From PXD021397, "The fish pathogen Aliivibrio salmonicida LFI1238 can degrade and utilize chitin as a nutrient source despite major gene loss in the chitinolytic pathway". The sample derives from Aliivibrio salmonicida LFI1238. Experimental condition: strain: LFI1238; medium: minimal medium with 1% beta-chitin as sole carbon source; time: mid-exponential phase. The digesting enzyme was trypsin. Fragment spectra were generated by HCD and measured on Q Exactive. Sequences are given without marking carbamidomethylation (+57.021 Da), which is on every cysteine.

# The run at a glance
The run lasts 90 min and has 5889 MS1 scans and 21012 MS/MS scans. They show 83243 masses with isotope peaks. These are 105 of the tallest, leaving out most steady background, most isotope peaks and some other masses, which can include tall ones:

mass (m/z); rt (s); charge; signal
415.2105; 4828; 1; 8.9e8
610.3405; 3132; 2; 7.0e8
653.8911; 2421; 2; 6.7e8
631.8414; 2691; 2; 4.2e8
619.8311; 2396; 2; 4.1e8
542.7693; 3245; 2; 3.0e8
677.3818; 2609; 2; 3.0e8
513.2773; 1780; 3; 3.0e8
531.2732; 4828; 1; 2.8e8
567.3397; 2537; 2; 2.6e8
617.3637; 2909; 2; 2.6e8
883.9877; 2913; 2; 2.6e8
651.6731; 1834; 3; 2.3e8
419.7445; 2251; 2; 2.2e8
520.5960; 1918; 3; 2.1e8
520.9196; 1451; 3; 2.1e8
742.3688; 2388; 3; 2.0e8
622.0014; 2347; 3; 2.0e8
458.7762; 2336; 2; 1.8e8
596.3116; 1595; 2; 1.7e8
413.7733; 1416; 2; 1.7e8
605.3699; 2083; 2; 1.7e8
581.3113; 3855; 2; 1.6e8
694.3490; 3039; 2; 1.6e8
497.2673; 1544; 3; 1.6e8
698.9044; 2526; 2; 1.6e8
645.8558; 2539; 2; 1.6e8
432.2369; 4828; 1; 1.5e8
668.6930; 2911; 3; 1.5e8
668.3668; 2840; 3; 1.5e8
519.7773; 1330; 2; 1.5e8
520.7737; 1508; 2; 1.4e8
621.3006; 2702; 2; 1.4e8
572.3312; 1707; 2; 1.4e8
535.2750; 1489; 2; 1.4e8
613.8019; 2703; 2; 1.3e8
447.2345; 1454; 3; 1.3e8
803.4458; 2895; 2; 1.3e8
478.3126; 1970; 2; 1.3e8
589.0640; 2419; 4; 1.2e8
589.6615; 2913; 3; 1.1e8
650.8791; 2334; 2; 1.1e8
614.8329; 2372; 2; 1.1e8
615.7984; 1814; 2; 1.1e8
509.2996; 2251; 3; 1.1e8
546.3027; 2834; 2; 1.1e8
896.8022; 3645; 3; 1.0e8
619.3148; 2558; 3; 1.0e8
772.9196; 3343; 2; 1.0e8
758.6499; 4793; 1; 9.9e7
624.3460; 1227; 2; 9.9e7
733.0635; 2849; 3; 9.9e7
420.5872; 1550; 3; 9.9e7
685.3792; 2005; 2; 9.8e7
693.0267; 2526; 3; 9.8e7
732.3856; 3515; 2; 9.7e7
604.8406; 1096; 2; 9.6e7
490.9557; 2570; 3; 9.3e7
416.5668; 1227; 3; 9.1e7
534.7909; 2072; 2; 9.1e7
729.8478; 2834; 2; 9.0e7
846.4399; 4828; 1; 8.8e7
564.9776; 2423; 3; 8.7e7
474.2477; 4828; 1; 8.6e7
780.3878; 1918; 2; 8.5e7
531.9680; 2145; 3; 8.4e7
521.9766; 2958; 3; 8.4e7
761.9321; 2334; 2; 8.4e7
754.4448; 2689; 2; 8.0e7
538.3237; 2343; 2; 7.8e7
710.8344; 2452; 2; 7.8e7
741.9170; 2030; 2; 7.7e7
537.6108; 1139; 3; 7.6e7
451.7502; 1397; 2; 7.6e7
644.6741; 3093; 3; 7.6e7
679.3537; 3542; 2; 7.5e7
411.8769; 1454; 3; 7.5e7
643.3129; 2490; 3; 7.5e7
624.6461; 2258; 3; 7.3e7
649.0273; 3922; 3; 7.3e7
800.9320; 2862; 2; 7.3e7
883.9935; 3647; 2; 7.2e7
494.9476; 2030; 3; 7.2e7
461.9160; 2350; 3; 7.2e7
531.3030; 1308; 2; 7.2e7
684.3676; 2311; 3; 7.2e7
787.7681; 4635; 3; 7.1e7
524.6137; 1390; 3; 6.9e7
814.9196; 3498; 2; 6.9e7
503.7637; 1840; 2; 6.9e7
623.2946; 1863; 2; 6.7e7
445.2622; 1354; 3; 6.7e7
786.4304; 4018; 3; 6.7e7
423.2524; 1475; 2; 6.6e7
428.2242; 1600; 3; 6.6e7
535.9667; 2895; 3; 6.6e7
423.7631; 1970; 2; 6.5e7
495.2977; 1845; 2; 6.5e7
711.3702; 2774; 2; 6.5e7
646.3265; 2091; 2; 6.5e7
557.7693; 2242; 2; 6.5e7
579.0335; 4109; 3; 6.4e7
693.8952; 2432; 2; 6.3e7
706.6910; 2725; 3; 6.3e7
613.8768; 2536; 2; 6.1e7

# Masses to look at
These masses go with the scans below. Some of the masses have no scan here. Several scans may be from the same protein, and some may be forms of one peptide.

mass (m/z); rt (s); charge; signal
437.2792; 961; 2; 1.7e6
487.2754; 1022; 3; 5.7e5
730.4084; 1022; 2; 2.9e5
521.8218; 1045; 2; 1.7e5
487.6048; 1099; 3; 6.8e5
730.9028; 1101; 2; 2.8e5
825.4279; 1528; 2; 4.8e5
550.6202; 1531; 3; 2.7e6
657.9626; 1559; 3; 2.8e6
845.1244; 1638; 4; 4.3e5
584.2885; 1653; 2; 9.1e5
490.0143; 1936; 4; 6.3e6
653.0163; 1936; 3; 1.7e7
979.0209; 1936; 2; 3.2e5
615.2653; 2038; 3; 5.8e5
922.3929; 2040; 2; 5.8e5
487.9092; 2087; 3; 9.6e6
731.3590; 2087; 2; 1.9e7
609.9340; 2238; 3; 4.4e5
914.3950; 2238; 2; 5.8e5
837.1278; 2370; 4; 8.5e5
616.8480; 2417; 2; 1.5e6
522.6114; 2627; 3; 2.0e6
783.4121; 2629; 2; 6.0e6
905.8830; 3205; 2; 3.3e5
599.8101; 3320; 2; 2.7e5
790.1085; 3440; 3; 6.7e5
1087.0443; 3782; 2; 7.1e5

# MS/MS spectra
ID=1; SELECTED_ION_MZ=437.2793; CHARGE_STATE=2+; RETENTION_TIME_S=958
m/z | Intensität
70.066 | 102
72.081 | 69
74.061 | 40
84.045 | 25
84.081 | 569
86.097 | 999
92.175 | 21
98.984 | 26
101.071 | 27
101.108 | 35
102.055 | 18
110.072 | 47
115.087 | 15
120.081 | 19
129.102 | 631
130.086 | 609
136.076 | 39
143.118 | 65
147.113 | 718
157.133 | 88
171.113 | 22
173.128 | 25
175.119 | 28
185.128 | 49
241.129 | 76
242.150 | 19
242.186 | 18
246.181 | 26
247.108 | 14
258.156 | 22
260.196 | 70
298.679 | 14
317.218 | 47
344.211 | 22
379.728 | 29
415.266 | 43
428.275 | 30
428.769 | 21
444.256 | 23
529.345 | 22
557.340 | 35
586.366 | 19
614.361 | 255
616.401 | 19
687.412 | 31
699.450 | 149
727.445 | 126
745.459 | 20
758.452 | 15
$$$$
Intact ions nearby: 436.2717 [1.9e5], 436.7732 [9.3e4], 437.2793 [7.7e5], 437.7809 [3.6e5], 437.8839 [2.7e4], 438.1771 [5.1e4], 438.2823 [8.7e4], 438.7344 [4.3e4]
Interpreted peaks: 147.11 -> y1 +K; 260.20 -> y2 +L; 317.22 -> y3 +G; 616.40 -> y6 +VSL; 258.16 -> b2 +TR; 444.26 -> b4 +VS; 557.34 -> b5 +L; 614.36 -> b6 +G; 727.45 -> b7 +L; 129.10 -> y1-H2O; 130.09 -> y1-NH3; 242.19 -> y2-H2O; 241.13 -> b2-NH3; 298.68 -> b6-H2O²⁺; 74.06 -> a1; 529.35 -> a5; 586.37 -> a6; 699.45 -> a7; 428.28 -> p-H2O²⁺; 428.77 -> p-NH3²⁺; 143.12 -> internal LG-CO; 171.11 -> internal LG; 72.08 -> imm V; 84.08 -> imm K-NH3; 86.10 -> imm L/I; 101.11 -> imm K
Top candidate: TRVSLGLK (99%)
Source protein: 30S ribosomal protein S1 (rpsA, B6EIY0)

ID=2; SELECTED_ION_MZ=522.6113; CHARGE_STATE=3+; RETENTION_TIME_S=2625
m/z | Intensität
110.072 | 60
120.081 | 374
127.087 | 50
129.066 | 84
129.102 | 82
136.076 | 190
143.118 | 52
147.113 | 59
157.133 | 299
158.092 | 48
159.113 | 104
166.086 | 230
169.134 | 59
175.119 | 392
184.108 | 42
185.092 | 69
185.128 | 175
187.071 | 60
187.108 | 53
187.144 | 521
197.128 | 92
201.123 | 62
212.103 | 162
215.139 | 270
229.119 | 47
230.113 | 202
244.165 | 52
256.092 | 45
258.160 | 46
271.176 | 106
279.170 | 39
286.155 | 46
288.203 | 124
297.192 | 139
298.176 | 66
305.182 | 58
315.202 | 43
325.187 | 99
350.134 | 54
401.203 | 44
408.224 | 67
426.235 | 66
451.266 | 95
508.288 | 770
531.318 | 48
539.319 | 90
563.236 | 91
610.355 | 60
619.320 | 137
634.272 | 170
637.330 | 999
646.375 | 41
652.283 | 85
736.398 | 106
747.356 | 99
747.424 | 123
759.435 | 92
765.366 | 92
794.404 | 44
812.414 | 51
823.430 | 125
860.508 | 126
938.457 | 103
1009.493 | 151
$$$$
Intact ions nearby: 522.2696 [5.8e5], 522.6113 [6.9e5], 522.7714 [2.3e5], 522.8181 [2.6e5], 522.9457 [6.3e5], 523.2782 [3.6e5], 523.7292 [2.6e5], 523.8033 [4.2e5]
Interpreted peaks: 175.12 -> y1 +R; 288.20 -> y2 +I; 451.27 -> y3 +Y; 508.29 -> y4 +G; 637.33 -> y5 +E; 736.40 -> y6 +V; 823.43 -> y7 +S; 938.46 -> y8 +D; 1009.49 -> y9 +A; 129.07 -> b2 +GA; 230.11 -> b3 +T; 158.09 -> y1-NH3; 271.18 -> y2-NH3; 619.32 -> y5-H2O; 212.10 -> b3-H2O; 325.19 -> b4-H2O; 426.24 -> b5-H2O; 539.32 -> b6-H2O; 610.36 -> b7-H2O; 812.41 -> b9-H2O; 159.11 -> internal SV-CO; 187.07 -> internal AD; 187.11 -> internal SV; 187.14 -> internal TI-CO; 197.13 -> internal TI-H2O; 201.12 -> internal VE-CO; 215.14 -> internal TI; 229.12 -> internal VE; 350.13 -> internal EGY; 401.20 -> internal TLAD; 136.08 -> imm Y
Top candidate: GATITLADSVEGYIR (99%)
Source protein: 30S ribosomal protein S1 (rpsA, B6EIY0)
Looks chimeric with: AIITDILTGK [z=2] - 147.11 -> y1; 185.13 -> b2; 305.18 -> y3; 646.38 -> y6; 747.42 -> y7; 860.51 -> y8

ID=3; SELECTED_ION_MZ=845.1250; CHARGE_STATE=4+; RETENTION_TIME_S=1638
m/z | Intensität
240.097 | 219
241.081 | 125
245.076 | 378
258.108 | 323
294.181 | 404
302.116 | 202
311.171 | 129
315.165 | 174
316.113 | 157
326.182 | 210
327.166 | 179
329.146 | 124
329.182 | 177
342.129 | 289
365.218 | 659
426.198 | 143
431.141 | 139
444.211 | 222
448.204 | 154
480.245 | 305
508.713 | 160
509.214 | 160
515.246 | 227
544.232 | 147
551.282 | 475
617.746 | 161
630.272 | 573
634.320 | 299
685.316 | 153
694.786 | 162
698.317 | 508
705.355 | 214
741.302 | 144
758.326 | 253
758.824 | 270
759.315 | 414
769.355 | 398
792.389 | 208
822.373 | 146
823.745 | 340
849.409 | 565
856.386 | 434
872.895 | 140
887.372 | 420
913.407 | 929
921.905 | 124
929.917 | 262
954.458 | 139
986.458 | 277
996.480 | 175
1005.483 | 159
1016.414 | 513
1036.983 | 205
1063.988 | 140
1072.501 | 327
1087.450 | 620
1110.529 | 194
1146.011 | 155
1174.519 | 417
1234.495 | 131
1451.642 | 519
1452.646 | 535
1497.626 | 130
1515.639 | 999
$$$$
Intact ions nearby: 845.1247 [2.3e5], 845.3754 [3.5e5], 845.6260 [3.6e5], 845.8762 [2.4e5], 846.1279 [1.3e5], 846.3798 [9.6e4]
Interpreted peaks: 294.18 -> y2 +FK; 365.22 -> y3 +A; 480.25 -> y4 +D; 551.28 -> y5 +A; 698.32 -> y6 +M[+15.9949]; 769.36 -> y7 +A; 856.39 -> y8 +S; 913.41 -> y9 +G; 1174.52 -> y12 +GGF; 1515.64 -> y15 +PED; 758.33 -> y15²⁺; 822.37 -> y16²⁺ +K; 872.90 -> y17²⁺ +T; 929.92 -> y18²⁺ +N; 986.46 -> y19²⁺ +L; 1036.98 -> y20²⁺ +T; 1072.50 -> y21²⁺ +A; 1146.01 -> y22²⁺ +M[+15.9949]; 315.17 -> b3 +AKD; 444.21 -> b4 +E; 515.25 -> b5 +A; 630.27 -> b6 +D; 759.32 -> b7 +E; 887.37 -> b8 +Q; 1016.41 -> b9 +E; 508.71 -> b9²⁺; 1087.45 -> b10 +A; 544.23 -> b10²⁺; 1234.50 -> b11 +M[+15.9949]; 617.75 -> b11²⁺; 634.32 -> y6-CH4SO; 705.36 -> y7-CH4SO; 792.39 -> y8-CH4SO; 849.41 -> y9-CH4SO; 448.20 -> y9-H2O²⁺; 996.48 -> y10-CH4SO; 1451.64 -> y15-CH4SO; 1497.63 -> y15-H2O; 954.46 -> y19-CH4SO²⁺; 1063.99 -> y21-NH3²⁺; 426.20 -> b4-H2O; 741.30 -> b7-H2O; 694.79 -> b13-H2O²⁺; 240.10 -> internal EQ-H2O; 245.08 -> internal DE; 258.11 -> internal EQ; 311.17 -> internal TLN-H2O; 316.11 -> internal DEA; 329.15 -> internal QEA; 329.18 -> internal TLN; 342.13 -> internal PED; 431.14 -> internal DEAD; 509.21 -> b9²⁺ isotope; 758.82 -> y15²⁺ isotope; 1452.65 -> y15-CH4SO isotope
Top candidate: AKDEADEQEAM[+15.9949]ATLNTKPEDGGFGSAM[+15.9949]ADAFK (99%)
Source protein: 30S ribosomal protein S1 (rpsA, B6EIY0)

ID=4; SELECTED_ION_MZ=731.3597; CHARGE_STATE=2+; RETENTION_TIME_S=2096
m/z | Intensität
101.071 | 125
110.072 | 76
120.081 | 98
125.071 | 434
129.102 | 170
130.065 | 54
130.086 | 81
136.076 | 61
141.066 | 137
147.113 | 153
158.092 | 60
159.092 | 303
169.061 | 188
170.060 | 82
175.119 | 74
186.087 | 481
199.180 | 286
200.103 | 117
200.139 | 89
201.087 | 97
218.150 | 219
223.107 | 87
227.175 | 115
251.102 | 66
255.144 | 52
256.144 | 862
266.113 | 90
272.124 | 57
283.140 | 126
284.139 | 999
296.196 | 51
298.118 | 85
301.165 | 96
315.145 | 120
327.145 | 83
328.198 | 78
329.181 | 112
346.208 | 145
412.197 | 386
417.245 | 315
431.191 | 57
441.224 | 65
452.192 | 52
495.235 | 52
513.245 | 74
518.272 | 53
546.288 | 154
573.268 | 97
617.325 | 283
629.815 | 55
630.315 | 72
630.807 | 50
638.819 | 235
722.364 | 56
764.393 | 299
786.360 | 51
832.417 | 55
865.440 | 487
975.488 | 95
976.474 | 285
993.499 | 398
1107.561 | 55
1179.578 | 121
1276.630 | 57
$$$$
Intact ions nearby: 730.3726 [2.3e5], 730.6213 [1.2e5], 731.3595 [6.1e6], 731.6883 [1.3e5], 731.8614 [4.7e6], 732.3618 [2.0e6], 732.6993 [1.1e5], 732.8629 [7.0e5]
Interpreted peaks: 147.11 -> y1 +K; 218.15 -> y2 +A; 346.21 -> y3 +Q; 417.25 -> y4 +A; 546.29 -> y5 +E; 617.33 -> y6 +A; 764.39 -> y7 +F; 865.44 -> y8 +T; 993.50 -> y9 +Q; 1179.58 -> y10 +W; 1276.63 -> y11 +P; 638.82 -> y11²⁺; 186.09 -> b2 +AN; 283.14 -> b3 +P; 129.10 -> y1-H2O; 130.09 -> y1-NH3; 200.14 -> y2-H2O; 328.20 -> y3-H2O; 329.18 -> y3-NH3; 975.49 -> y9-H2O; 976.47 -> y9-NH3; 629.82 -> y11-H2O²⁺; 169.06 -> b2-NH3; 266.11 -> b3-NH3; 452.19 -> b4-NH3; 158.09 -> a2; 255.14 -> a3; 200.10 -> internal AQ; 201.09 -> internal AE; 256.14 -> internal PW-CO; 272.12 -> internal AEA; 284.14 -> internal PW; 315.15 -> internal WQ; 412.20 -> internal PWQ; 513.25 -> internal PWQT; 101.07 -> imm Q; 120.08 -> imm F; 159.09 -> imm W; 630.32 -> y11-H2O²⁺ isotope
Top candidate: ANPWQTFAEAQAK (99%)
Source protein: 30S ribosomal protein S1 (rpsA, B6EIY0)

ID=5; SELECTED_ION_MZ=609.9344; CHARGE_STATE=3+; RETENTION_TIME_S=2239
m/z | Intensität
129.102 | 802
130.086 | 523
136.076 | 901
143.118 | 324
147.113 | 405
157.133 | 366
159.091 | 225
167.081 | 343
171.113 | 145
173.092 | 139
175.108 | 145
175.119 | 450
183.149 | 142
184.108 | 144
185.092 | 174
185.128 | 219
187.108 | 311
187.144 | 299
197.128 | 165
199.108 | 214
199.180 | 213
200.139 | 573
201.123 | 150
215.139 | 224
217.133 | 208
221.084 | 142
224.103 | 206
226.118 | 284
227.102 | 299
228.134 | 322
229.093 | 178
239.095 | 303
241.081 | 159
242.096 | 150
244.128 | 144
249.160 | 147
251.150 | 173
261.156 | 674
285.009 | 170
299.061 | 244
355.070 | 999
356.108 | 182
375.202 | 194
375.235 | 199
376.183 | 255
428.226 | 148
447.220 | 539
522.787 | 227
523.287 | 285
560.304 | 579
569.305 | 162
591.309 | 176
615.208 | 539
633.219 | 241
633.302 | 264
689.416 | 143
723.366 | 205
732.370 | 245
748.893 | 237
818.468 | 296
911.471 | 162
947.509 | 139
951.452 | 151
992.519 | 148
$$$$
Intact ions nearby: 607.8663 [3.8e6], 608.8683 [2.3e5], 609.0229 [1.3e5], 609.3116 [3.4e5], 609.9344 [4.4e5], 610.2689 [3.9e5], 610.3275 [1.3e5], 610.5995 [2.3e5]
Interpreted peaks: 147.11 -> y1 +K; 261.16 -> y2 +N; 376.18 -> y3 +D; 447.22 -> y4 +A; 560.30 -> y5 +L; 723.37 -> y6 +Y; 951.45 -> y8 +NN; 633.22 -> b5; 129.10 -> y1-H2O; 130.09 -> y1-NH3; 244.13 -> y2-NH3; 242.10 -> b2-H2O; 615.21 -> b5-H2O; 136.08 -> imm Y
Top candidate: QMEEDPFNNYLADNK (99%)
Source protein: 30S ribosomal protein S1 (rpsA, B6EIY0)

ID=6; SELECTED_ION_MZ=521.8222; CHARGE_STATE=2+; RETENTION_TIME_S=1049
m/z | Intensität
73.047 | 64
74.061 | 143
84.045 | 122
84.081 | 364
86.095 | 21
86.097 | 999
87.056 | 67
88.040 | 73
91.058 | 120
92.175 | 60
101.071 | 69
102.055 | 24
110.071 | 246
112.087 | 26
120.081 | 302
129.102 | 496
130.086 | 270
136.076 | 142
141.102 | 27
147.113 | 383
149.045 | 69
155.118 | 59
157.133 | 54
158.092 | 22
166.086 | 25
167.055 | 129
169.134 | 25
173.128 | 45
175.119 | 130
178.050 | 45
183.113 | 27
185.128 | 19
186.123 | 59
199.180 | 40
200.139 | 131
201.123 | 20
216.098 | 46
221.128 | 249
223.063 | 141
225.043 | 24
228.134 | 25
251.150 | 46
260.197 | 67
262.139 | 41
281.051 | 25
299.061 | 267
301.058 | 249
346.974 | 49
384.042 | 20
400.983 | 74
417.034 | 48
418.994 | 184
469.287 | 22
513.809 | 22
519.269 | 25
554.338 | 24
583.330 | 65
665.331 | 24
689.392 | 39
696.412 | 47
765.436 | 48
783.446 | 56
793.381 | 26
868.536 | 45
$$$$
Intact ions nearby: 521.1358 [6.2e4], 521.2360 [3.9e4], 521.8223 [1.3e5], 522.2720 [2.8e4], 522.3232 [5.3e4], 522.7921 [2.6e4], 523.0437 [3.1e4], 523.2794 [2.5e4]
Interpreted peaks: 147.11 -> y1 +K; 260.20 -> y2 +I; 469.29 -> b4; 583.33 -> b5 +N; 696.41 -> b6 +L; 783.45 -> b7 +S; 129.10 -> y1-H2O; 130.09 -> y1-NH3; 765.44 -> b7-H2O; 87.06 -> a1; 84.08 -> imm K-NH3; 86.10 -> imm L/I; 112.09 -> imm R-NH3
Top candidate: NRVVNLSIK (99%)
Source protein: 30S ribosomal protein S1 (rpsA, B6EIY0)

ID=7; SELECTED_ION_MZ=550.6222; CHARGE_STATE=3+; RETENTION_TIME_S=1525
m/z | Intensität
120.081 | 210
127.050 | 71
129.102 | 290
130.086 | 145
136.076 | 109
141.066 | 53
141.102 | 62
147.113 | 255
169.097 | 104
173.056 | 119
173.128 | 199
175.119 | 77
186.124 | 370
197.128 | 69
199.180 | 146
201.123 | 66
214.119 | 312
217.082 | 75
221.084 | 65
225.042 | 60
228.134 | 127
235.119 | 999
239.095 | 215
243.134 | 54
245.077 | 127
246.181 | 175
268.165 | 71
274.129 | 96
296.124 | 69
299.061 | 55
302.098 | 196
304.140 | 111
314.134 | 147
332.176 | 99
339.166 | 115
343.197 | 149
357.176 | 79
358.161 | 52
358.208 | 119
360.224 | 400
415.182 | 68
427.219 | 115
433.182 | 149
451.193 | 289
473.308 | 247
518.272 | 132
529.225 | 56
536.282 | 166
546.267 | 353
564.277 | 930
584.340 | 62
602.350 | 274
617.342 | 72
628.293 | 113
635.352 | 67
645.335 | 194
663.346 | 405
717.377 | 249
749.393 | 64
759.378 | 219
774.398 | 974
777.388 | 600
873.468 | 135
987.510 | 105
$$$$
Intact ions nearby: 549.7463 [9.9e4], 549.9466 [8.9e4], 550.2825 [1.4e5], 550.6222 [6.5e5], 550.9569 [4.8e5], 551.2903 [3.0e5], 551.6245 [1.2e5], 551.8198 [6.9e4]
Interpreted peaks: 147.11 -> y1 +K; 246.18 -> y2 +V; 360.22 -> y3 +N; 473.31 -> y4 +I; 602.35 -> y5 +E; 717.38 -> y6 +D; 774.40 -> y7 +G; 873.47 -> y8 +V; 987.51 -> y9 +N; 235.12 -> b2 +HP; 451.19 -> b4 +SE; 564.28 -> b5 +I; 663.35 -> b6 +V; 332.18 -> b6²⁺; 777.39 -> b7 +N; 129.10 -> y1-H2O; 130.09 -> y1-NH3; 343.20 -> y3-NH3; 584.34 -> y5-H2O; 304.14 -> b3-H2O; 433.18 -> b4-H2O; 546.27 -> b5-H2O; 645.34 -> b6-H2O; 759.38 -> b7-H2O; 536.28 -> a5; 635.35 -> a6; 749.39 -> a7; 173.06 -> internal GD; 186.12 -> internal VN-CO; 214.12 -> internal VN; 217.08 -> internal SE; 228.13 -> internal IN; 243.13 -> internal EI; 245.08 -> internal DE; 296.12 -> internal PSE-H2O; 302.10 -> internal GDE; 314.13 -> internal PSE; 339.17 -> internal EIN-H2O; 357.18 -> internal EIN; 358.16 -> internal DEI; 415.18 -> internal GDEI; 427.22 -> internal PSEI
Top candidate: HPSEIVNVGDEINVK (99%)
Source protein: 30S ribosomal protein S1 (rpsA, B6EIY0)

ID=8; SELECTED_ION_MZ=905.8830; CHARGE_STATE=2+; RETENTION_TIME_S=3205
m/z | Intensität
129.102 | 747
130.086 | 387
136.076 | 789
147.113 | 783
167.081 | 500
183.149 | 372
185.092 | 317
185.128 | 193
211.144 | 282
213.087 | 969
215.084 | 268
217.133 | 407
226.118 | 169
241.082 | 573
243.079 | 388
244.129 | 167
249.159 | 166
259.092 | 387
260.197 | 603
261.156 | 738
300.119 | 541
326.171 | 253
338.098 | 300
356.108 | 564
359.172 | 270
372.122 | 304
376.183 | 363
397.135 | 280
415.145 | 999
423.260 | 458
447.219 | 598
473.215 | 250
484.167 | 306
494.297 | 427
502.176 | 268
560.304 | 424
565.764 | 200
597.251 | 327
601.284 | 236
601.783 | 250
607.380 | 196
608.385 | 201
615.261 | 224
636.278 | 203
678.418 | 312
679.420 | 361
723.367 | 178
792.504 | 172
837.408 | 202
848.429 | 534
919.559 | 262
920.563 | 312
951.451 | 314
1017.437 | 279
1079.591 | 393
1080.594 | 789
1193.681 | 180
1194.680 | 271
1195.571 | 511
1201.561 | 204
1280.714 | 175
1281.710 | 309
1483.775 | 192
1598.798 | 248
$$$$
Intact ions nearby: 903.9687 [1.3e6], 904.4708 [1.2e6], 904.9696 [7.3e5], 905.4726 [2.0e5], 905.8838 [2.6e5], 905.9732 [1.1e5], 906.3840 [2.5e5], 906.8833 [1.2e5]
Relative to scan 5, this peptide measures about 17.03 Da lighter. Recurring here: that scan's y1, y2, y3, y4, y5, y6 and y8.
Interpreted peaks: 147.11 -> y1 +K; 261.16 -> y2 +N; 376.18 -> y3 +D; 447.22 -> y4 +A; 560.30 -> y5 +L; 723.37 -> y6 +Y; 837.41 -> y7 +N; 951.45 -> y8 +N; 1195.57 -> y10 +PF; 243.08 -> b2 +[-17.0265]-QM; 372.12 -> b3 +E; 129.10 -> y1-H2O; 130.09 -> y1-NH3; 244.13 -> y2-NH3; 215.08 -> a2; 359.17 -> internal PFN; 473.22 -> internal PFNN; 636.28 -> internal PFNNY; 136.08 -> imm Y
Top candidate: [-17.0265]-QMEEDPFNNYLADNK (99%)
Source protein: 30S ribosomal protein S1 (rpsA, B6EIY0)

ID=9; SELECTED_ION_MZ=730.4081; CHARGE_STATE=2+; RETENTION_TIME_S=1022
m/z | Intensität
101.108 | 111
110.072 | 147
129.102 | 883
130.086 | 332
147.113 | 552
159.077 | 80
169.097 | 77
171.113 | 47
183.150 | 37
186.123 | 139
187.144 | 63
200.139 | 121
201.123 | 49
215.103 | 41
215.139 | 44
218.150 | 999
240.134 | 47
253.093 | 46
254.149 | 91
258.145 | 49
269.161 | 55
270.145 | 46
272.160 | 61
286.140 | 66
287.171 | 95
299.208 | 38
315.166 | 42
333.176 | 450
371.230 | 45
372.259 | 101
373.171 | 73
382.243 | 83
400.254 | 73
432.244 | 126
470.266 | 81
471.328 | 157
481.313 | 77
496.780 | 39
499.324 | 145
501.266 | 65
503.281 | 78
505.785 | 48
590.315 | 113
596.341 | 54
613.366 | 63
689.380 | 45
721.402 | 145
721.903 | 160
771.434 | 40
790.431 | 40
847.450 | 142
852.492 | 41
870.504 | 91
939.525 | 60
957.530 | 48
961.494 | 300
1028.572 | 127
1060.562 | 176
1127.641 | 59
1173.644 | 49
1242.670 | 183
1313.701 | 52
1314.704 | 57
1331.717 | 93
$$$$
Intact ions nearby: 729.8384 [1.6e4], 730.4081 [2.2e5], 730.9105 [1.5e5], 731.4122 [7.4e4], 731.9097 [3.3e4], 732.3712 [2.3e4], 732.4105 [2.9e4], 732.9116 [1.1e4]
Interpreted peaks: 147.11 -> y1 +K; 218.15 -> y2 +A; 333.18 -> y3 +D; 432.24 -> y4 +V; 503.28 -> y5 +A; 590.32 -> y6 +S; 689.38 -> y7 +V; 790.43 -> y8 +T; 847.45 -> y9 +G; 961.49 -> y10 +N; 1060.56 -> y11 +V; 1173.64 -> y12 +L; 1331.72 -> y14 +GT; 186.12 -> b2 +KG; 287.17 -> b3 +T; 400.25 -> b4 +L; 499.32 -> b5 +V; 613.37 -> b6 +N; 771.43 -> b8 +GT; 870.50 -> b9 +V; 957.53 -> b10 +S; 1028.57 -> b11 +A; 1127.64 -> b12 +V; 1242.67 -> b13 +D; 1313.70 -> b14 +A; 129.10 -> y1-H2O; 130.09 -> y1-NH3; 200.14 -> y2-H2O; 201.12 -> y2-NH3; 315.17 -> y3-H2O; 169.10 -> b2-NH3; 269.16 -> b3-H2O; 270.15 -> b3-NH3; 382.24 -> b4-H2O; 481.31 -> b5-H2O; 596.34 -> b6-NH3; 852.49 -> b9-H2O; 939.53 -> b10-H2O; 470.27 -> b10-H2O²⁺; 505.79 -> b11-H2O²⁺; 101.11 -> a1; 372.26 -> a4; 471.33 -> a5; 721.40 -> p-H2O²⁺; 159.08 -> internal GT; 171.11 -> internal AV; 187.14 -> internal TL-CO; 215.10 -> internal VD; 215.14 -> internal TL; 240.13 -> internal GTV-H2O; 254.15 -> internal GTL-H2O; 258.15 -> internal GTV; 272.16 -> internal GTL; 286.14 -> internal AVD; 371.23 -> internal GTLV; 373.17 -> internal SAVD; 721.90 -> p-H2O²⁺ isotope; 1314.70 -> b14 isotope
Top candidate: KGTLVNGTVSAVDAK (99%)
Source protein: 30S ribosomal protein S1 (rpsA, B6EIY0)

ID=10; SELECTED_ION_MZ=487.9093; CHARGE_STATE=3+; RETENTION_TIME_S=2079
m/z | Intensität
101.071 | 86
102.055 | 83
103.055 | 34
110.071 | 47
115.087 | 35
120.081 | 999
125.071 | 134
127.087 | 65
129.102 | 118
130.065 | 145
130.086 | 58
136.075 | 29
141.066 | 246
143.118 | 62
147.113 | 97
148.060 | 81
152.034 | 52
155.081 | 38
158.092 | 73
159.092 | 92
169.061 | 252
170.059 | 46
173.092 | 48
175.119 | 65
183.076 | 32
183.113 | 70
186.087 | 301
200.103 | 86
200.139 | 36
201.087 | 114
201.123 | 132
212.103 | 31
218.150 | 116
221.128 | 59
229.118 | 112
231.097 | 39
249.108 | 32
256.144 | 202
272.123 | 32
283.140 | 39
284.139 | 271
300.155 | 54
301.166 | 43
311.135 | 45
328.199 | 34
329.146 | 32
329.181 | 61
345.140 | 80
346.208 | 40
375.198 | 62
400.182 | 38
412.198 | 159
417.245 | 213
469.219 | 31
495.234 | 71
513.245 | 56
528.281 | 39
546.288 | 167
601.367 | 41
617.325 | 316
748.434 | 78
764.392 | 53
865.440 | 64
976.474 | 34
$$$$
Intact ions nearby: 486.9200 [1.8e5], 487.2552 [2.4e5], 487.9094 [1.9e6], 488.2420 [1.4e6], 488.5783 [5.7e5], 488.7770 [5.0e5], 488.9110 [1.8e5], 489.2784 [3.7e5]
Same neutral mass as scan 4, at another charge and at about the same time. Recurring here: scan 4's y1, y2, y3, y4, y5, y6, y7 and y8.
Interpreted peaks: 147.11 -> y1 +K; 218.15 -> y2 +A; 346.21 -> y3 +Q; 417.25 -> y4 +A; 546.29 -> y5 +E; 617.33 -> y6 +A; 764.39 -> y7 +F; 865.44 -> y8 +T; 186.09 -> b2 +AN; 283.14 -> b3 +P; 469.22 -> b4 +W; 129.10 -> y1-H2O; 130.09 -> y1-NH3; 200.14 -> y2-H2O; 201.12 -> y2-NH3; 328.20 -> y3-H2O; 329.18 -> y3-NH3; 528.28 -> y5-H2O; 976.47 -> y9-NH3; 169.06 -> b2-NH3; 158.09 -> a2; 173.09 -> internal AE-CO; 183.08 -> internal AE-H2O; 200.10 -> internal AQ; 201.09 -> internal AE; 212.10 -> internal NP; 256.14 -> internal PW-CO; 272.12 -> internal AEA; 284.14 -> internal PW; 311.14 -> internal EAQ-H2O; 329.15 -> internal EAQ; 400.18 -> internal AEAQ; 412.20 -> internal PWQ; 513.25 -> internal PWQT; 101.07 -> imm Q; 102.06 -> imm E; 120.08 -> imm F; 159.09 -> imm W
Top candidate: ANPWQTFAEAQAK (99%)
Source protein: 30S ribosomal protein S1 (rpsA, B6EIY0)

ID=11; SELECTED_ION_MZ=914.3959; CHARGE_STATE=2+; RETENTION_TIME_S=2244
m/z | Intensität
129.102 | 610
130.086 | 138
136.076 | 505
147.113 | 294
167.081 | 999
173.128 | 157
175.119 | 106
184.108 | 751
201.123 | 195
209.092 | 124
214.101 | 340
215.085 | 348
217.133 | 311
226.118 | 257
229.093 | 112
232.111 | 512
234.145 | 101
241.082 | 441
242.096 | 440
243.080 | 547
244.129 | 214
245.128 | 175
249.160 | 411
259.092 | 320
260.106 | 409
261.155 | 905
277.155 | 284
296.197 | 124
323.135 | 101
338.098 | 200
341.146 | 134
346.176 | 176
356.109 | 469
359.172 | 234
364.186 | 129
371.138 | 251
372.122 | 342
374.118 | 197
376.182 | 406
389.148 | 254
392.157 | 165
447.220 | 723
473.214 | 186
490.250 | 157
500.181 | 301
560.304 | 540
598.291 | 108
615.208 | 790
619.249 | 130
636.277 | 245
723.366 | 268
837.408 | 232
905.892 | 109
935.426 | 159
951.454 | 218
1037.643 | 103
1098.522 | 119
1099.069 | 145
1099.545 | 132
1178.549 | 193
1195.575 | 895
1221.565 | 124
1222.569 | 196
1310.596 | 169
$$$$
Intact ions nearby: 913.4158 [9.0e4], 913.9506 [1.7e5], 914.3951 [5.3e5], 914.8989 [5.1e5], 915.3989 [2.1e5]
Same neutral mass as scan 5, at another charge and at about the same time. Recurring here: scan 5's y1, y2, y3, y4, y5, y6 and y8.
Interpreted peaks: 147.11 -> y1 +K; 261.16 -> y2 +N; 376.18 -> y3 +D; 447.22 -> y4 +A; 560.30 -> y5 +L; 723.37 -> y6 +Y; 837.41 -> y7 +N; 951.45 -> y8 +N; 1098.52 -> y9 +F; 1195.58 -> y10 +P; 598.29 -> y10²⁺; 1310.60 -> y11 +D; 260.11 -> b2 +QM; 389.15 -> b3 +E; 129.10 -> y1-H2O; 130.09 -> y1-NH3; 244.13 -> y2-NH3; 1178.55 -> y10-NH3; 242.10 -> b2-H2O; 243.08 -> b2-NH3; 371.14 -> b3-H2O; 372.12 -> b3-NH3; 500.18 -> b4-H2O; 615.21 -> b5-H2O; 232.11 -> a2; 217.13 -> internal PF-CO; 229.09 -> internal NN; 241.08 -> internal EE-H2O; 245.13 -> internal PF; 249.16 -> internal YL-CO; 259.09 -> internal EE; 277.16 -> internal YL; 356.11 -> internal EED-H2O; 359.17 -> internal PFN; 374.12 -> internal EED; 392.16 -> internal NNY; 473.21 -> internal PFNN; 636.28 -> internal PFNNY; 136.08 -> imm Y
Top candidate: QMEEDPFNNYLADNK (99%)
Source protein: 30S ribosomal protein S1 (rpsA, B6EIY0)

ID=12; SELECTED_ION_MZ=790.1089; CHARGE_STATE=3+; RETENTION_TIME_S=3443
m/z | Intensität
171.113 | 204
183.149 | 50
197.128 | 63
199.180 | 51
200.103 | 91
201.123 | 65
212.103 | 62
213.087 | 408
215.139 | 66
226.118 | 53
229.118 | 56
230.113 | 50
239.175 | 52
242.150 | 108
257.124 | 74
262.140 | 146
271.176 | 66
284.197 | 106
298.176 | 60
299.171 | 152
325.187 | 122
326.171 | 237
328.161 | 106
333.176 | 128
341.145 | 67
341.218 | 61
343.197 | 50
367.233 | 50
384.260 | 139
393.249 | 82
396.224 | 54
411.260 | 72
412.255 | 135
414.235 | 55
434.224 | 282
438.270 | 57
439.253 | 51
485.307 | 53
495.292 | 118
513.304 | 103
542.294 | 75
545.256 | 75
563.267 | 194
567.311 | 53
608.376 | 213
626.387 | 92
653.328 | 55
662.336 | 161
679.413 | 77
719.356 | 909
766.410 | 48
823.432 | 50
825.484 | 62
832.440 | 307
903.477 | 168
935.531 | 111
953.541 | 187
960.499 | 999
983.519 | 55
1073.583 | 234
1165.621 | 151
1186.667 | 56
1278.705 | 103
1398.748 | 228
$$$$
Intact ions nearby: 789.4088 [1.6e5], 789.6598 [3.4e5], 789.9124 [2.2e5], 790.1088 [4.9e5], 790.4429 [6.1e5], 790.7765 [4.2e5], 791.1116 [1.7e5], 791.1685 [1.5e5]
Interpreted peaks: none
Top candidate: unassigned

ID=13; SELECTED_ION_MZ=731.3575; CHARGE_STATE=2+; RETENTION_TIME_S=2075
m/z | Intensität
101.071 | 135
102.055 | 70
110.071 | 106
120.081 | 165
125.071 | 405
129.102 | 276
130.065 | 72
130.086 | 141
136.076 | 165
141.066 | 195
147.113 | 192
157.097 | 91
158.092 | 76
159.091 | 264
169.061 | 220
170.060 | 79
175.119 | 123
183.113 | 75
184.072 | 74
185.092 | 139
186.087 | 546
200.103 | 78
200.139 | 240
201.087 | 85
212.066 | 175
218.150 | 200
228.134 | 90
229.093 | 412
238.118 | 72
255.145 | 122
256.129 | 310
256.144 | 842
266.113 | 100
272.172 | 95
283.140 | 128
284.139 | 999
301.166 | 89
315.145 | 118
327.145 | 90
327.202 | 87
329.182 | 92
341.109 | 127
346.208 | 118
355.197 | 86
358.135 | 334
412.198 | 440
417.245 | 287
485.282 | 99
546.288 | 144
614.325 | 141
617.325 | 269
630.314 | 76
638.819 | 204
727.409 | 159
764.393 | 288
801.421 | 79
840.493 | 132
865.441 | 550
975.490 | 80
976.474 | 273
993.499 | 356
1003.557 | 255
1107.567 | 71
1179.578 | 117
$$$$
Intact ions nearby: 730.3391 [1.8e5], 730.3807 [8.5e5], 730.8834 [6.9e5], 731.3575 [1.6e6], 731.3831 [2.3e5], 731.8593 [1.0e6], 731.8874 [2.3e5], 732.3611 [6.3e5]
The same precursor as scan 4 and at about the same time. Shared peaks include scan 4's y4, y5, y6, y7, y8, y9, y10 and y11²⁺.
Interpreted peaks: 147.11 -> y1 +K; 218.15 -> y2 +A; 346.21 -> y3 +Q; 417.25 -> y4 +A; 546.29 -> y5 +E; 617.33 -> y6 +A; 764.39 -> y7 +F; 865.44 -> y8 +T; 993.50 -> y9 +Q; 1179.58 -> y10 +W; 638.82 -> y11²⁺ +P; 186.09 -> b2 +AN; 283.14 -> b3 +P; 129.10 -> y1-H2O; 130.09 -> y1-NH3; 200.14 -> y2-H2O; 329.18 -> y3-NH3; 975.49 -> y9-H2O; 976.47 -> y9-NH3; 169.06 -> b2-NH3; 266.11 -> b3-NH3; 158.09 -> a2; 255.15 -> a3; 412.20 -> internal PWQ; 101.07 -> imm Q; 102.06 -> imm E; 120.08 -> imm F; 159.09 -> imm W
Top candidate: ANPWQTFAEAQAK (99%)
Source protein: 30S ribosomal protein S1 (rpsA, B6EIY0)
Looks chimeric with: NNEVYLIEVNPR [z=2] - 175.12 -> y1; 229.09 -> b2; 272.17 -> y2; 358.14 -> b3; 485.28 -> y4; 614.33 -> y5; 727.41 -> y6; 840.49 -> y7; 1003.56 -> y8

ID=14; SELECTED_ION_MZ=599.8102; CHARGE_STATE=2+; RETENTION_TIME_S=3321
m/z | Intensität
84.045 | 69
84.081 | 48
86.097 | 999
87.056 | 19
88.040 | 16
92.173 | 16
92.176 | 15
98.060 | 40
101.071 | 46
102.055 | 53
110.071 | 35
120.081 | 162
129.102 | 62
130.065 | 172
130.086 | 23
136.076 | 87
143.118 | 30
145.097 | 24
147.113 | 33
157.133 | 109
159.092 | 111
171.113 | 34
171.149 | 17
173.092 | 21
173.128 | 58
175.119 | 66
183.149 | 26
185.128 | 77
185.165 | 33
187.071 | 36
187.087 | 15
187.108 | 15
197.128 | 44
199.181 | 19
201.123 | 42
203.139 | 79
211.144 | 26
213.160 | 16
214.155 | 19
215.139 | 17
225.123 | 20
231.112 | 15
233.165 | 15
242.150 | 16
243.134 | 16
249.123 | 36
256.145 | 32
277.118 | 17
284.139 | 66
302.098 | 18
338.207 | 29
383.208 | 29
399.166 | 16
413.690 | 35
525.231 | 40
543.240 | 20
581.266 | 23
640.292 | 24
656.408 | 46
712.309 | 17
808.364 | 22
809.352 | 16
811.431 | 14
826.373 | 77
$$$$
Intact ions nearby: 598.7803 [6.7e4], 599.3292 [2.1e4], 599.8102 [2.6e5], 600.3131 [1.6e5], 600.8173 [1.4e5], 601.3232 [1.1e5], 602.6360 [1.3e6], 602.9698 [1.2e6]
Interpreted peaks: 203.14 -> y2 +IA; 242.15 -> b2 +QL; 543.24 -> b5 +GED; 640.29 -> b6 +P; 826.37 -> b7 +W; 185.13 -> y2-H2O; 225.12 -> b2-NH3; 525.23 -> b5-H2O; 808.36 -> b7-H2O; 809.35 -> b7-NH3; 101.07 -> a1; 214.16 -> a2; 143.12 -> internal LG-CO; 171.11 -> internal LG; 187.07 -> internal GE; 256.15 -> internal PW-CO; 284.14 -> internal PW; 302.10 -> internal GED; 383.21 -> internal PWV; 399.17 -> internal DPW; 84.05 -> imm E-H2O; 86.10 -> imm L/I; 88.04 -> imm D; 102.06 -> imm E; 159.09 -> imm W
Top candidate: QLGEDPWVAIA (70%)
Source protein: 30S ribosomal protein S1 (rpsA, B6EIY0), if the peptide is right

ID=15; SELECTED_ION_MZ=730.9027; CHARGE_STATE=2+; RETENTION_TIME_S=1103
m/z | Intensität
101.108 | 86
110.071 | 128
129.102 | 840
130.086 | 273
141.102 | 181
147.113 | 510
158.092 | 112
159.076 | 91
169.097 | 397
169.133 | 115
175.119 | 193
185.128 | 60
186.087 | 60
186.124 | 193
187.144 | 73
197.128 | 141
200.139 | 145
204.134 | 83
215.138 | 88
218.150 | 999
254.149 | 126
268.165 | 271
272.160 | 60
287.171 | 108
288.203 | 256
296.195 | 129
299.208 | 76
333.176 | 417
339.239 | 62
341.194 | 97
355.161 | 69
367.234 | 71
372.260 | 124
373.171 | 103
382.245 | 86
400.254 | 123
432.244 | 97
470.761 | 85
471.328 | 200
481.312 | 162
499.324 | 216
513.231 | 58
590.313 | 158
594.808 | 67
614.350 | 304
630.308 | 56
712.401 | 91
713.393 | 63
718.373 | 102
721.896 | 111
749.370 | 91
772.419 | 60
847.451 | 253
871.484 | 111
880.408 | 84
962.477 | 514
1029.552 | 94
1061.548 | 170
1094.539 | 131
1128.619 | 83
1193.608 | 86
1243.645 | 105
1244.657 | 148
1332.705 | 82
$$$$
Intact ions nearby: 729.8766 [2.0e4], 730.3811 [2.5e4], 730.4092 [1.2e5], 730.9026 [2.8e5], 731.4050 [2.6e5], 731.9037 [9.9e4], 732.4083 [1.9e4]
Compared with scan 9, the neutral mass is about 0.99 Da heavier. Recurring here: scan 9's b4, b5, y1, y2, y3, y4, y6 and y9. Moved by the same mass: scan 9's b6 to 614.35, b8 to 772.42, b9 to 871.48, b11 to 1029.55, b12 to 1128.62.
Interpreted peaks: 147.11 -> y1 +K; 218.15 -> y2 +A; 333.18 -> y3 +D; 432.24 -> y4 +V; 590.31 -> y6 +SA; 847.45 -> y9 +GTV; 962.48 -> y10 +N[+0.9840]; 1061.55 -> y11 +V; 1332.71 -> y14 +GTL; 186.12 -> b2 +KG; 287.17 -> b3 +T; 400.25 -> b4 +L; 499.32 -> b5 +V; 614.35 -> b6 +N[+0.9840]; 772.42 -> b8 +GT; 871.48 -> b9 +V; 1029.55 -> b11 +SA; 1128.62 -> b12 +V; 1243.65 -> b13 +D; 129.10 -> y1-H2O; 130.09 -> y1-NH3; 200.14 -> y2-H2O; 169.10 -> b2-NH3; 382.25 -> b4-H2O; 481.31 -> b5-H2O; 470.76 -> b10-H2O²⁺; 101.11 -> a1; 372.26 -> a4; 471.33 -> a5; 721.90 -> p-H2O²⁺; 159.08 -> internal GT; 187.14 -> internal TL-CO; 197.13 -> internal TL-H2O; 215.14 -> internal TL; 254.15 -> internal GTL-H2O; 272.16 -> internal GTL; 373.17 -> internal VN[+0.9840]GT; 1244.66 -> b13 isotope
Top candidate: KGTLVN[+0.9840]GTVSAVDAK (99%)
Source protein: 30S ribosomal protein S1 (rpsA, B6EIY0)

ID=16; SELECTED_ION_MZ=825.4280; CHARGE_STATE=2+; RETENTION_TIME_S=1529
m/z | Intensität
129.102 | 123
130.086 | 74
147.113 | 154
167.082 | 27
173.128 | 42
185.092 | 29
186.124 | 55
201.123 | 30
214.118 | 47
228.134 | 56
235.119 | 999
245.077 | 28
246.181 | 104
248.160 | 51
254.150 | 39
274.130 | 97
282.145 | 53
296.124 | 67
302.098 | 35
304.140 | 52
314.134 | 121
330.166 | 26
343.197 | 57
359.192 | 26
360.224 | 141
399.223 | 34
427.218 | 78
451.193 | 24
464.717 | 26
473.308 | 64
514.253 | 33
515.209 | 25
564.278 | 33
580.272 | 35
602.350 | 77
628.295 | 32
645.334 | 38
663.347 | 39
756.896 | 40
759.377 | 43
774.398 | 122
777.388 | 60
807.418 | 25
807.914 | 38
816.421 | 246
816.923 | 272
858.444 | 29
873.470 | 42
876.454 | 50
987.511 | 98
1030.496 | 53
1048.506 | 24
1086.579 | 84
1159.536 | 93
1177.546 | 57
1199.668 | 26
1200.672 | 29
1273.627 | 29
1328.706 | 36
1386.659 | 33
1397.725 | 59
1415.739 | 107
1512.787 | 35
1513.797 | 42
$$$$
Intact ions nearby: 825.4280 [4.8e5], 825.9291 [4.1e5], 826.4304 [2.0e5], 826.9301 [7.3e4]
The same neutral mass as scan 7, in a different charge state and at about the same time. Recurring here: scan 7's y1, y2, y3, y4, y5, y7, y8 and y9.
Interpreted peaks: 147.11 -> y1 +K; 246.18 -> y2 +V; 360.22 -> y3 +N; 473.31 -> y4 +I; 602.35 -> y5 +E; 774.40 -> y7 +GD; 873.47 -> y8 +V; 987.51 -> y9 +N; 1086.58 -> y10 +V; 1199.67 -> y11 +I; 1328.71 -> y12 +E; 1415.74 -> y13 +S; 1512.79 -> y14 +P; 756.90 -> y14²⁺; 235.12 -> b2 +HP; 451.19 -> b4 +SE; 564.28 -> b5 +I; 663.35 -> b6 +V; 777.39 -> b7 +N; 876.45 -> b8 +V; 1048.51 -> b10 +GD; 1177.55 -> b11 +E; 129.10 -> y1-H2O; 130.09 -> y1-NH3; 343.20 -> y3-NH3; 1397.73 -> y13-H2O; 304.14 -> b3-H2O; 645.33 -> b6-H2O; 759.38 -> b7-H2O; 858.44 -> b8-H2O; 1030.50 -> b10-H2O; 1159.54 -> b11-H2O; 580.27 -> b11-H2O²⁺; 1386.66 -> b13-H2O; 816.42 -> p-H2O²⁺; 167.08 -> internal PS-H2O; 185.09 -> internal PS; 186.12 -> internal VN-CO; 214.12 -> internal VN; 228.13 -> internal IN; 245.08 -> internal DE; 296.12 -> internal PSE-H2O; 302.10 -> internal GDE; 314.13 -> internal PSE; 330.17 -> internal SEI; 427.22 -> internal PSEI; 816.92 -> p-H2O²⁺ isotope; 1200.67 -> y11 isotope; 1513.80 -> y14 isotope
Top candidate: HPSEIVNVGDEINVK (99%)
Source protein: 30S ribosomal protein S1 (rpsA, B6EIY0)

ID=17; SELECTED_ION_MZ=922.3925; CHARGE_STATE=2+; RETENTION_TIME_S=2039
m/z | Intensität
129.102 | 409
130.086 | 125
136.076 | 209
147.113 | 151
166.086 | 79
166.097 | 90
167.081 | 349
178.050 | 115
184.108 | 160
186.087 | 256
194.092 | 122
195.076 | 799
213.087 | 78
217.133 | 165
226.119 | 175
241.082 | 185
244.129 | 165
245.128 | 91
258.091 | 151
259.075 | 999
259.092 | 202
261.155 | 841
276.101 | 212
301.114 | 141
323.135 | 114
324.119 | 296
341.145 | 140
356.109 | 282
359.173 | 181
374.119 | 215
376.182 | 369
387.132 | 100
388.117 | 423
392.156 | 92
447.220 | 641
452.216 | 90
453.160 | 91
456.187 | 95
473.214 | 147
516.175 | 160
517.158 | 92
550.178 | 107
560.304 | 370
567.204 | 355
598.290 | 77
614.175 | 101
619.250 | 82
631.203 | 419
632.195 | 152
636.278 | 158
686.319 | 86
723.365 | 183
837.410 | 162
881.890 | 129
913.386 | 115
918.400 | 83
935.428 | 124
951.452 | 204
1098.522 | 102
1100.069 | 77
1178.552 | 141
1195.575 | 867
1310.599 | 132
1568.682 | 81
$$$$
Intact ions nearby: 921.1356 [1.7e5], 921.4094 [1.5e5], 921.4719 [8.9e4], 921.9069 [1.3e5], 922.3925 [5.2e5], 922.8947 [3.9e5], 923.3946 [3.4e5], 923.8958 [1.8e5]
Compared with scan 5, the neutral mass is about 15.99 Da heavier. The peaks in common include that scan's y1, y2, y3, y4, y5, y6 and y8.
Interpreted peaks: 147.11 -> y1 +K; 261.16 -> y2 +N; 376.18 -> y3 +D; 447.22 -> y4 +A; 560.30 -> y5 +L; 723.37 -> y6 +Y; 837.41 -> y7 +N; 951.45 -> y8 +N; 1098.52 -> y9 +F; 1195.58 -> y10 +P; 598.29 -> y10²⁺; 1310.60 -> y11 +D; 1568.68 -> y13 +EE; 276.10 -> b2 +QM[+15.9949]; 129.10 -> y1-H2O; 130.09 -> y1-NH3; 244.13 -> y2-NH3; 1178.55 -> y10-NH3; 258.09 -> b2-H2O; 259.08 -> b2-NH3; 341.15 -> b3-CH4SO; 387.13 -> b3-H2O; 388.12 -> b3-NH3; 516.18 -> b4-H2O; 517.16 -> b4-NH3; 631.20 -> b5-H2O; 913.39 -> p-H2O²⁺; 213.09 -> internal DP; 217.13 -> internal PF-CO; 241.08 -> internal EE-H2O; 245.13 -> internal PF; 259.09 -> internal EE; 301.11 -> internal ADN; 356.11 -> internal EED-H2O; 359.17 -> internal PFN; 374.12 -> internal EED; 392.16 -> internal NNY; 473.21 -> internal PFNN; 636.28 -> internal PFNNY; 136.08 -> imm Y
Top candidate: QM[+15.9949]EEDPFNNYLADNK (99%)
Source protein: 30S ribosomal protein S1 (rpsA, B6EIY0)

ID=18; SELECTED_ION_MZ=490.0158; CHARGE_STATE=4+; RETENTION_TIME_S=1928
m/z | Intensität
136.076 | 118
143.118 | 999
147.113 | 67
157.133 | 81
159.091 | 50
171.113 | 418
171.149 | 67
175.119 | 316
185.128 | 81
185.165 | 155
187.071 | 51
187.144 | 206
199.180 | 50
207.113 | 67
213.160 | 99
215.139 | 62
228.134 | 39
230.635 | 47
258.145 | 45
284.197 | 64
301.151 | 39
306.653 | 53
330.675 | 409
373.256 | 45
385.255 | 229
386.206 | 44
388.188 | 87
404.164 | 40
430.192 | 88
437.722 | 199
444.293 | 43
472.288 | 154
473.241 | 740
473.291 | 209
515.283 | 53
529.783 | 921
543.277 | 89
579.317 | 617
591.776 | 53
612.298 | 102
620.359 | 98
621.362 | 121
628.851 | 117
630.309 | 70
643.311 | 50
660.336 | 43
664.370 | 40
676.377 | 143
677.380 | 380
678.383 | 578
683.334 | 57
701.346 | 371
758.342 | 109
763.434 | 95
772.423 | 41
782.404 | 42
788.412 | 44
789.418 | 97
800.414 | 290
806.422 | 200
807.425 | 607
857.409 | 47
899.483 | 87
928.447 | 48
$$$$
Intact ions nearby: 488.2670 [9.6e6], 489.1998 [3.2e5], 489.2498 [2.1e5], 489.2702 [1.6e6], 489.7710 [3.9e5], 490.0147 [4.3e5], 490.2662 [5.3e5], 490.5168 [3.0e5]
Interpreted peaks: 175.12 -> y1 +R; 230.64 -> y3²⁺ +RE; 660.34 -> y5 +AE; 330.68 -> y5²⁺; 388.19 -> y6²⁺ +D; 437.72 -> y7²⁺ +V; 473.24 -> y8²⁺ +A; 529.78 -> y9²⁺ +L; 579.32 -> y10²⁺ +V; 628.85 -> y11²⁺ +V; 664.37 -> y12²⁺ +A; 301.15 -> b3 +KGD; 430.19 -> b4 +E; 543.28 -> b5 +I; 630.31 -> b6 +S; 701.35 -> b7 +A; 800.41 -> b8 +V; 899.48 -> b9 +V; 643.31 -> y5-NH3; 758.34 -> y6-NH3; 857.41 -> y7-NH3; 928.45 -> y8-NH3; 612.30 -> b6-H2O; 306.65 -> b6-H2O²⁺; 683.33 -> b7-H2O; 782.40 -> b8-H2O; 515.28 -> a5; 772.42 -> a8; 143.12 -> internal AV-CO; 157.13 -> internal LA-CO; 171.11 -> internal AV; 185.13 -> internal LA; 185.17 -> internal VL-CO; 187.07 -> internal DA; 213.16 -> internal VL; 258.15 -> internal SAV; 284.20 -> internal VLA
Top candidate: KGDEISAVVLAVDAERER (99%)
Source protein: 30S ribosomal protein S1 (rpsA, B6EIY0)

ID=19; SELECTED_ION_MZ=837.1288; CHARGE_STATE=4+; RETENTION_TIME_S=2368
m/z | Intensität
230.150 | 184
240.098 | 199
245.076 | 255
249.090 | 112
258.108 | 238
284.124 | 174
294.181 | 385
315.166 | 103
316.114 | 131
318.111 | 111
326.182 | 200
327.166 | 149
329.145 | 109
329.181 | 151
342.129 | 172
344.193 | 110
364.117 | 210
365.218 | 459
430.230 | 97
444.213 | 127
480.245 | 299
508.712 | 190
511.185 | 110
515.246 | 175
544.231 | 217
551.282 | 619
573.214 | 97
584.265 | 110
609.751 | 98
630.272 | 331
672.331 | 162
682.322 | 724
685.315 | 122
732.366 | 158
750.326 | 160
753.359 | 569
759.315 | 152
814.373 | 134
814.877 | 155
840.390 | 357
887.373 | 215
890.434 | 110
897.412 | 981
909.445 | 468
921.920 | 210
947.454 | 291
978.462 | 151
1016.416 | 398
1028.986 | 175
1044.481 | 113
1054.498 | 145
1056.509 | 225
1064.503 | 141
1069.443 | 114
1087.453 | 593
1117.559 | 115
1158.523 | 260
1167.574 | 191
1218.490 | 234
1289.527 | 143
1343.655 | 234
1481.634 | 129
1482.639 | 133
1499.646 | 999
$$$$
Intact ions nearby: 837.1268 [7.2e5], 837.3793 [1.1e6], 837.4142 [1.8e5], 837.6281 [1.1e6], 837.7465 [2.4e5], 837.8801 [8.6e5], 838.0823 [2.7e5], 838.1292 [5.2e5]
Relative to scan 3, the neutral mass is about 31.98 Da lighter. Shared peaks include that scan's b9, b9²⁺, b10, b10²⁺, y2, y3, y4 and y5.
Interpreted peaks: 294.18 -> y2 +FK; 365.22 -> y3 +A; 480.25 -> y4 +D; 551.28 -> y5 +A; 682.32 -> y6 +M; 753.36 -> y7 +A; 840.39 -> y8 +S; 897.41 -> y9 +G; 1044.48 -> y10 +F; 1158.52 -> y12 +GG; 1499.65 -> y15 +PED; 750.33 -> y15²⁺; 814.37 -> y16²⁺ +K; 921.92 -> y18²⁺ +NT; 978.46 -> y19²⁺ +L; 1028.99 -> y20²⁺ +T; 1064.50 -> y21²⁺ +A; 315.17 -> b3 +AKD; 444.21 -> b4 +E; 515.25 -> b5 +A; 630.27 -> b6 +D; 759.32 -> b7 +E; 887.37 -> b8 +Q; 1016.42 -> b9 +E; 508.71 -> b9²⁺; 1087.45 -> b10 +A; 544.23 -> b10²⁺; 1218.49 -> b11 +M; 609.75 -> b11²⁺; 1289.53 -> b12 +A; 1481.63 -> y15-H2O; 1069.44 -> b10-H2O; 230.15 -> internal TK; 240.10 -> internal EQ-H2O; 245.08 -> internal DE; 258.11 -> internal EQ; 316.11 -> internal DEA; 318.11 -> internal MAD; 326.18 -> internal NTK-H2O; 329.15 -> internal QEA; 329.18 -> internal TLN; 342.13 -> internal PED; 344.19 -> internal NTK; 430.23 -> internal TLNT; 814.88 -> y16²⁺ isotope; 1482.64 -> y15-H2O isotope
Top candidate: AKDEADEQEAMATLNTKPEDGGFGSAMADAFK (99%)
Source protein: 30S ribosomal protein S1 (rpsA, B6EIY0)

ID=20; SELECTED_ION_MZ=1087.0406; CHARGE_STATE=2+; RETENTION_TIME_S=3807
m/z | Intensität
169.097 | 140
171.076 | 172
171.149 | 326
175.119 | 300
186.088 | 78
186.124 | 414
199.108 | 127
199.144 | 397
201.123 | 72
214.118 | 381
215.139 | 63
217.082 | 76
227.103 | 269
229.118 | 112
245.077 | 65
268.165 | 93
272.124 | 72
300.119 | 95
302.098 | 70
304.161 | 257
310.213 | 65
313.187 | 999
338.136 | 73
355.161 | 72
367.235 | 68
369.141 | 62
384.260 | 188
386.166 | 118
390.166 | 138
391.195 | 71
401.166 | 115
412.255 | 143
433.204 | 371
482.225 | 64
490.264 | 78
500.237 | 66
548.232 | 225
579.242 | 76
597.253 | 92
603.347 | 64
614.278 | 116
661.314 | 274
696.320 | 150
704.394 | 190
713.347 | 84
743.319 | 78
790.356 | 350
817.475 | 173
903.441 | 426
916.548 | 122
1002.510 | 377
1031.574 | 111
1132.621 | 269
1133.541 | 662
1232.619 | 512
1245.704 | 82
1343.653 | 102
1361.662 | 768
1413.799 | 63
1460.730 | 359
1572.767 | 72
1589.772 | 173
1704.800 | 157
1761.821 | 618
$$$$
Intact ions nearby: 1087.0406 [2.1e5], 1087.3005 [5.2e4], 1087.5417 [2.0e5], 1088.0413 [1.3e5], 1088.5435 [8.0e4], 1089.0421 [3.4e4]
Interpreted peaks: 175.12 -> y1 +R; 304.16 -> y2 +E; 433.20 -> y3 +E; 548.23 -> y4 +D; 661.31 -> y5 +I; 790.36 -> y6 +E; 903.44 -> y7 +L; 1002.51 -> y8 +V; 1133.54 -> y9 +M; 1232.62 -> y10 +V; 1361.66 -> y11 +E; 1460.73 -> y12 +V; 1589.77 -> y13 +E; 1704.80 -> y14 +D; 1761.82 -> y15 +G; 199.14 -> b2 +VV; 313.19 -> b3 +N; 412.26 -> b4 +V; 713.35 -> b7 +GDE; 1343.65 -> y11-H2O; 696.32 -> b7-NH3; 171.15 -> a2; 384.26 -> a4; 186.12 -> internal VN-CO; 201.12 -> internal EV-CO; 214.12 -> internal VN; 217.08 -> internal DE-CO; 229.12 -> internal EV; 245.08 -> internal DE; 272.12 -> internal VGD; 302.10 -> internal GDE; 386.17 -> internal NVGD; 401.17 -> internal VGDE
Top candidate: VVNVGDEVEVMVLEIDEER (99%)
Source protein: 30S ribosomal protein S1 (rpsA, B6EIY0)

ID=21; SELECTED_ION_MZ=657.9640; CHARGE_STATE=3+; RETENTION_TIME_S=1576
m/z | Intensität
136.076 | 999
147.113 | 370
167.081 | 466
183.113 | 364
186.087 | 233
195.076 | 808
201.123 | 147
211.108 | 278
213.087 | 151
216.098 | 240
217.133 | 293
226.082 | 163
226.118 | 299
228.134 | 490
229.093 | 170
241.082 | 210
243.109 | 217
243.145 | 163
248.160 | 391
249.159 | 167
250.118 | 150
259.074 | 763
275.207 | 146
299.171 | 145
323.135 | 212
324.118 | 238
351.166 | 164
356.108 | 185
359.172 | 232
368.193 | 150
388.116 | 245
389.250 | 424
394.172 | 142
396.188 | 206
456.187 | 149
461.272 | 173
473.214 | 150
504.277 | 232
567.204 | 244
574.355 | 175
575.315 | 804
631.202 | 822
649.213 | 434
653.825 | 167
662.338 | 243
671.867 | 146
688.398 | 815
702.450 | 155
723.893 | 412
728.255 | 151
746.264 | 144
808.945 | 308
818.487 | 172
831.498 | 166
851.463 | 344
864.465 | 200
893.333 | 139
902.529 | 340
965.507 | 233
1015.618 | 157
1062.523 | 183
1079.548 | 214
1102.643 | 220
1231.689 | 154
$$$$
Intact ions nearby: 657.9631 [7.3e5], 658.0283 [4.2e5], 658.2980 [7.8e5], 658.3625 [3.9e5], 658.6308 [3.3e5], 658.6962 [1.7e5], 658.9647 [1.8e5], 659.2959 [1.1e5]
Against scan 17, the neutral mass is about 128.10 Da heavier. The peaks in common include scan 17's y1. Shifted by that mass: that scan's y2 to 389.25 (y3 here), y3 to 504.28 (y4 here), y4 to 575.32 (y5 here), y5 to 688.40 (y6 here), y6 to 851.46 (y7 here).
Interpreted peaks: 147.11 -> y1 +K; 275.21 -> y2 +K; 389.25 -> y3 +N; 504.28 -> y4 +D; 575.32 -> y5 +A; 688.40 -> y6 +L; 851.46 -> y7 +Y; 965.51 -> y8 +N; 1079.55 -> y9 +N; 662.34 -> y11²⁺ +PF; 649.21 -> b5; 746.26 -> b6 +P; 893.33 -> b7 +F; 1062.52 -> y9-NH3; 653.83 -> y11-NH3²⁺; 259.07 -> b2-NH3; 388.12 -> b3-NH3; 631.20 -> b5-H2O; 728.26 -> b6-H2O; 213.09 -> internal DP; 229.09 -> internal NN; 243.15 -> internal NK; 359.17 -> internal PFN; 473.21 -> internal PFNN; 136.08 -> imm Y
Top candidate: QM[+15.9949]EEDPFNNYLADNKK (99%)
Source protein: 30S ribosomal protein S1 (rpsA, B6EIY0)
Looks chimeric with: LNQGLSQESLAEKINVTK [z=3] - 228.13 -> b2; 248.16 -> y2; 461.27 -> y4; 574.36 -> y5; 702.45 -> y6; 831.50 -> y7; 902.53 -> y8; 1015.62 -> y9; 1102.64 -> y10; 1231.69 -> y11

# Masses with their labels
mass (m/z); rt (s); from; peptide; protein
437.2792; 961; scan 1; TRVSLGLK; rpsA
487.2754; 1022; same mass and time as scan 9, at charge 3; KGTLVNGTVSAVDAK; rpsA
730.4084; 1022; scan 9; KGTLVNGTVSAVDAK; rpsA
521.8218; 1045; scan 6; NRVVNLSIK; rpsA
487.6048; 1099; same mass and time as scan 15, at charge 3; KGTLVN[+0.9840]GTVSAVDAK; rpsA
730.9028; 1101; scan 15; KGTLVN[+0.9840]GTVSAVDAK; rpsA
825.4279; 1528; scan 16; HPSEIVNVGDEINVK; rpsA
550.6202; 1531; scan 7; HPSEIVNVGDEINVK; rpsA
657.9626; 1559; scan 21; QM[+15.9949]EEDPFNNYLADNKK; rpsA
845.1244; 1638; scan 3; AKDEADEQEAM[+15.9949]ATLNTKPEDGGFGSAM[+15.9949]ADAFK; rpsA
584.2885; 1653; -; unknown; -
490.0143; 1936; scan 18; KGDEISAVVLAVDAERER; rpsA
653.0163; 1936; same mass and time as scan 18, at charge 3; KGDEISAVVLAVDAERER; rpsA
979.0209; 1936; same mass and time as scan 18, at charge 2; KGDEISAVVLAVDAERER; rpsA
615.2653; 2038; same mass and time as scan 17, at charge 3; QM[+15.9949]EEDPFNNYLADNK; rpsA
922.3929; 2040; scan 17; QM[+15.9949]EEDPFNNYLADNK; rpsA
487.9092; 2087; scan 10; ANPWQTFAEAQAK; rpsA
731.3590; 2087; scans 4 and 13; ANPWQTFAEAQAK; rpsA
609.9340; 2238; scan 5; QMEEDPFNNYLADNK; rpsA
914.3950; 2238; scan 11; QMEEDPFNNYLADNK; rpsA
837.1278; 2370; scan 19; AKDEADEQEAMATLNTKPEDGGFGSAMADAFK; rpsA
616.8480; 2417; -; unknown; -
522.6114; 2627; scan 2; GATITLADSVEGYIR; rpsA
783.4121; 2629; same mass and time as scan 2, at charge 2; GATITLADSVEGYIR; rpsA
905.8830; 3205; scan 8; [-17.0265]-QMEEDPFNNYLADNK; rpsA
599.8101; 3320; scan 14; QLGEDPWVAIA (uncertain); rpsA, if the peptide is right
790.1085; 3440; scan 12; unknown; -
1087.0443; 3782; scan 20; VVNVGDEVEVMVLEIDEER; rpsA

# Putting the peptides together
- Scans 1, 2, 3, 4, 5, 6, 7, 8, 9, 10, 11, 13, 15, 16, 17, 18, 19, 20 and 21: 11 peptides of 30S ribosomal protein S1 (rpsA, B6EIY0). These scans cover residues 230-244, 253-260, 321-339, 351-363, 411-428, 435-479 and 512-552 of its 557 residues. Scan 14 may belong here too.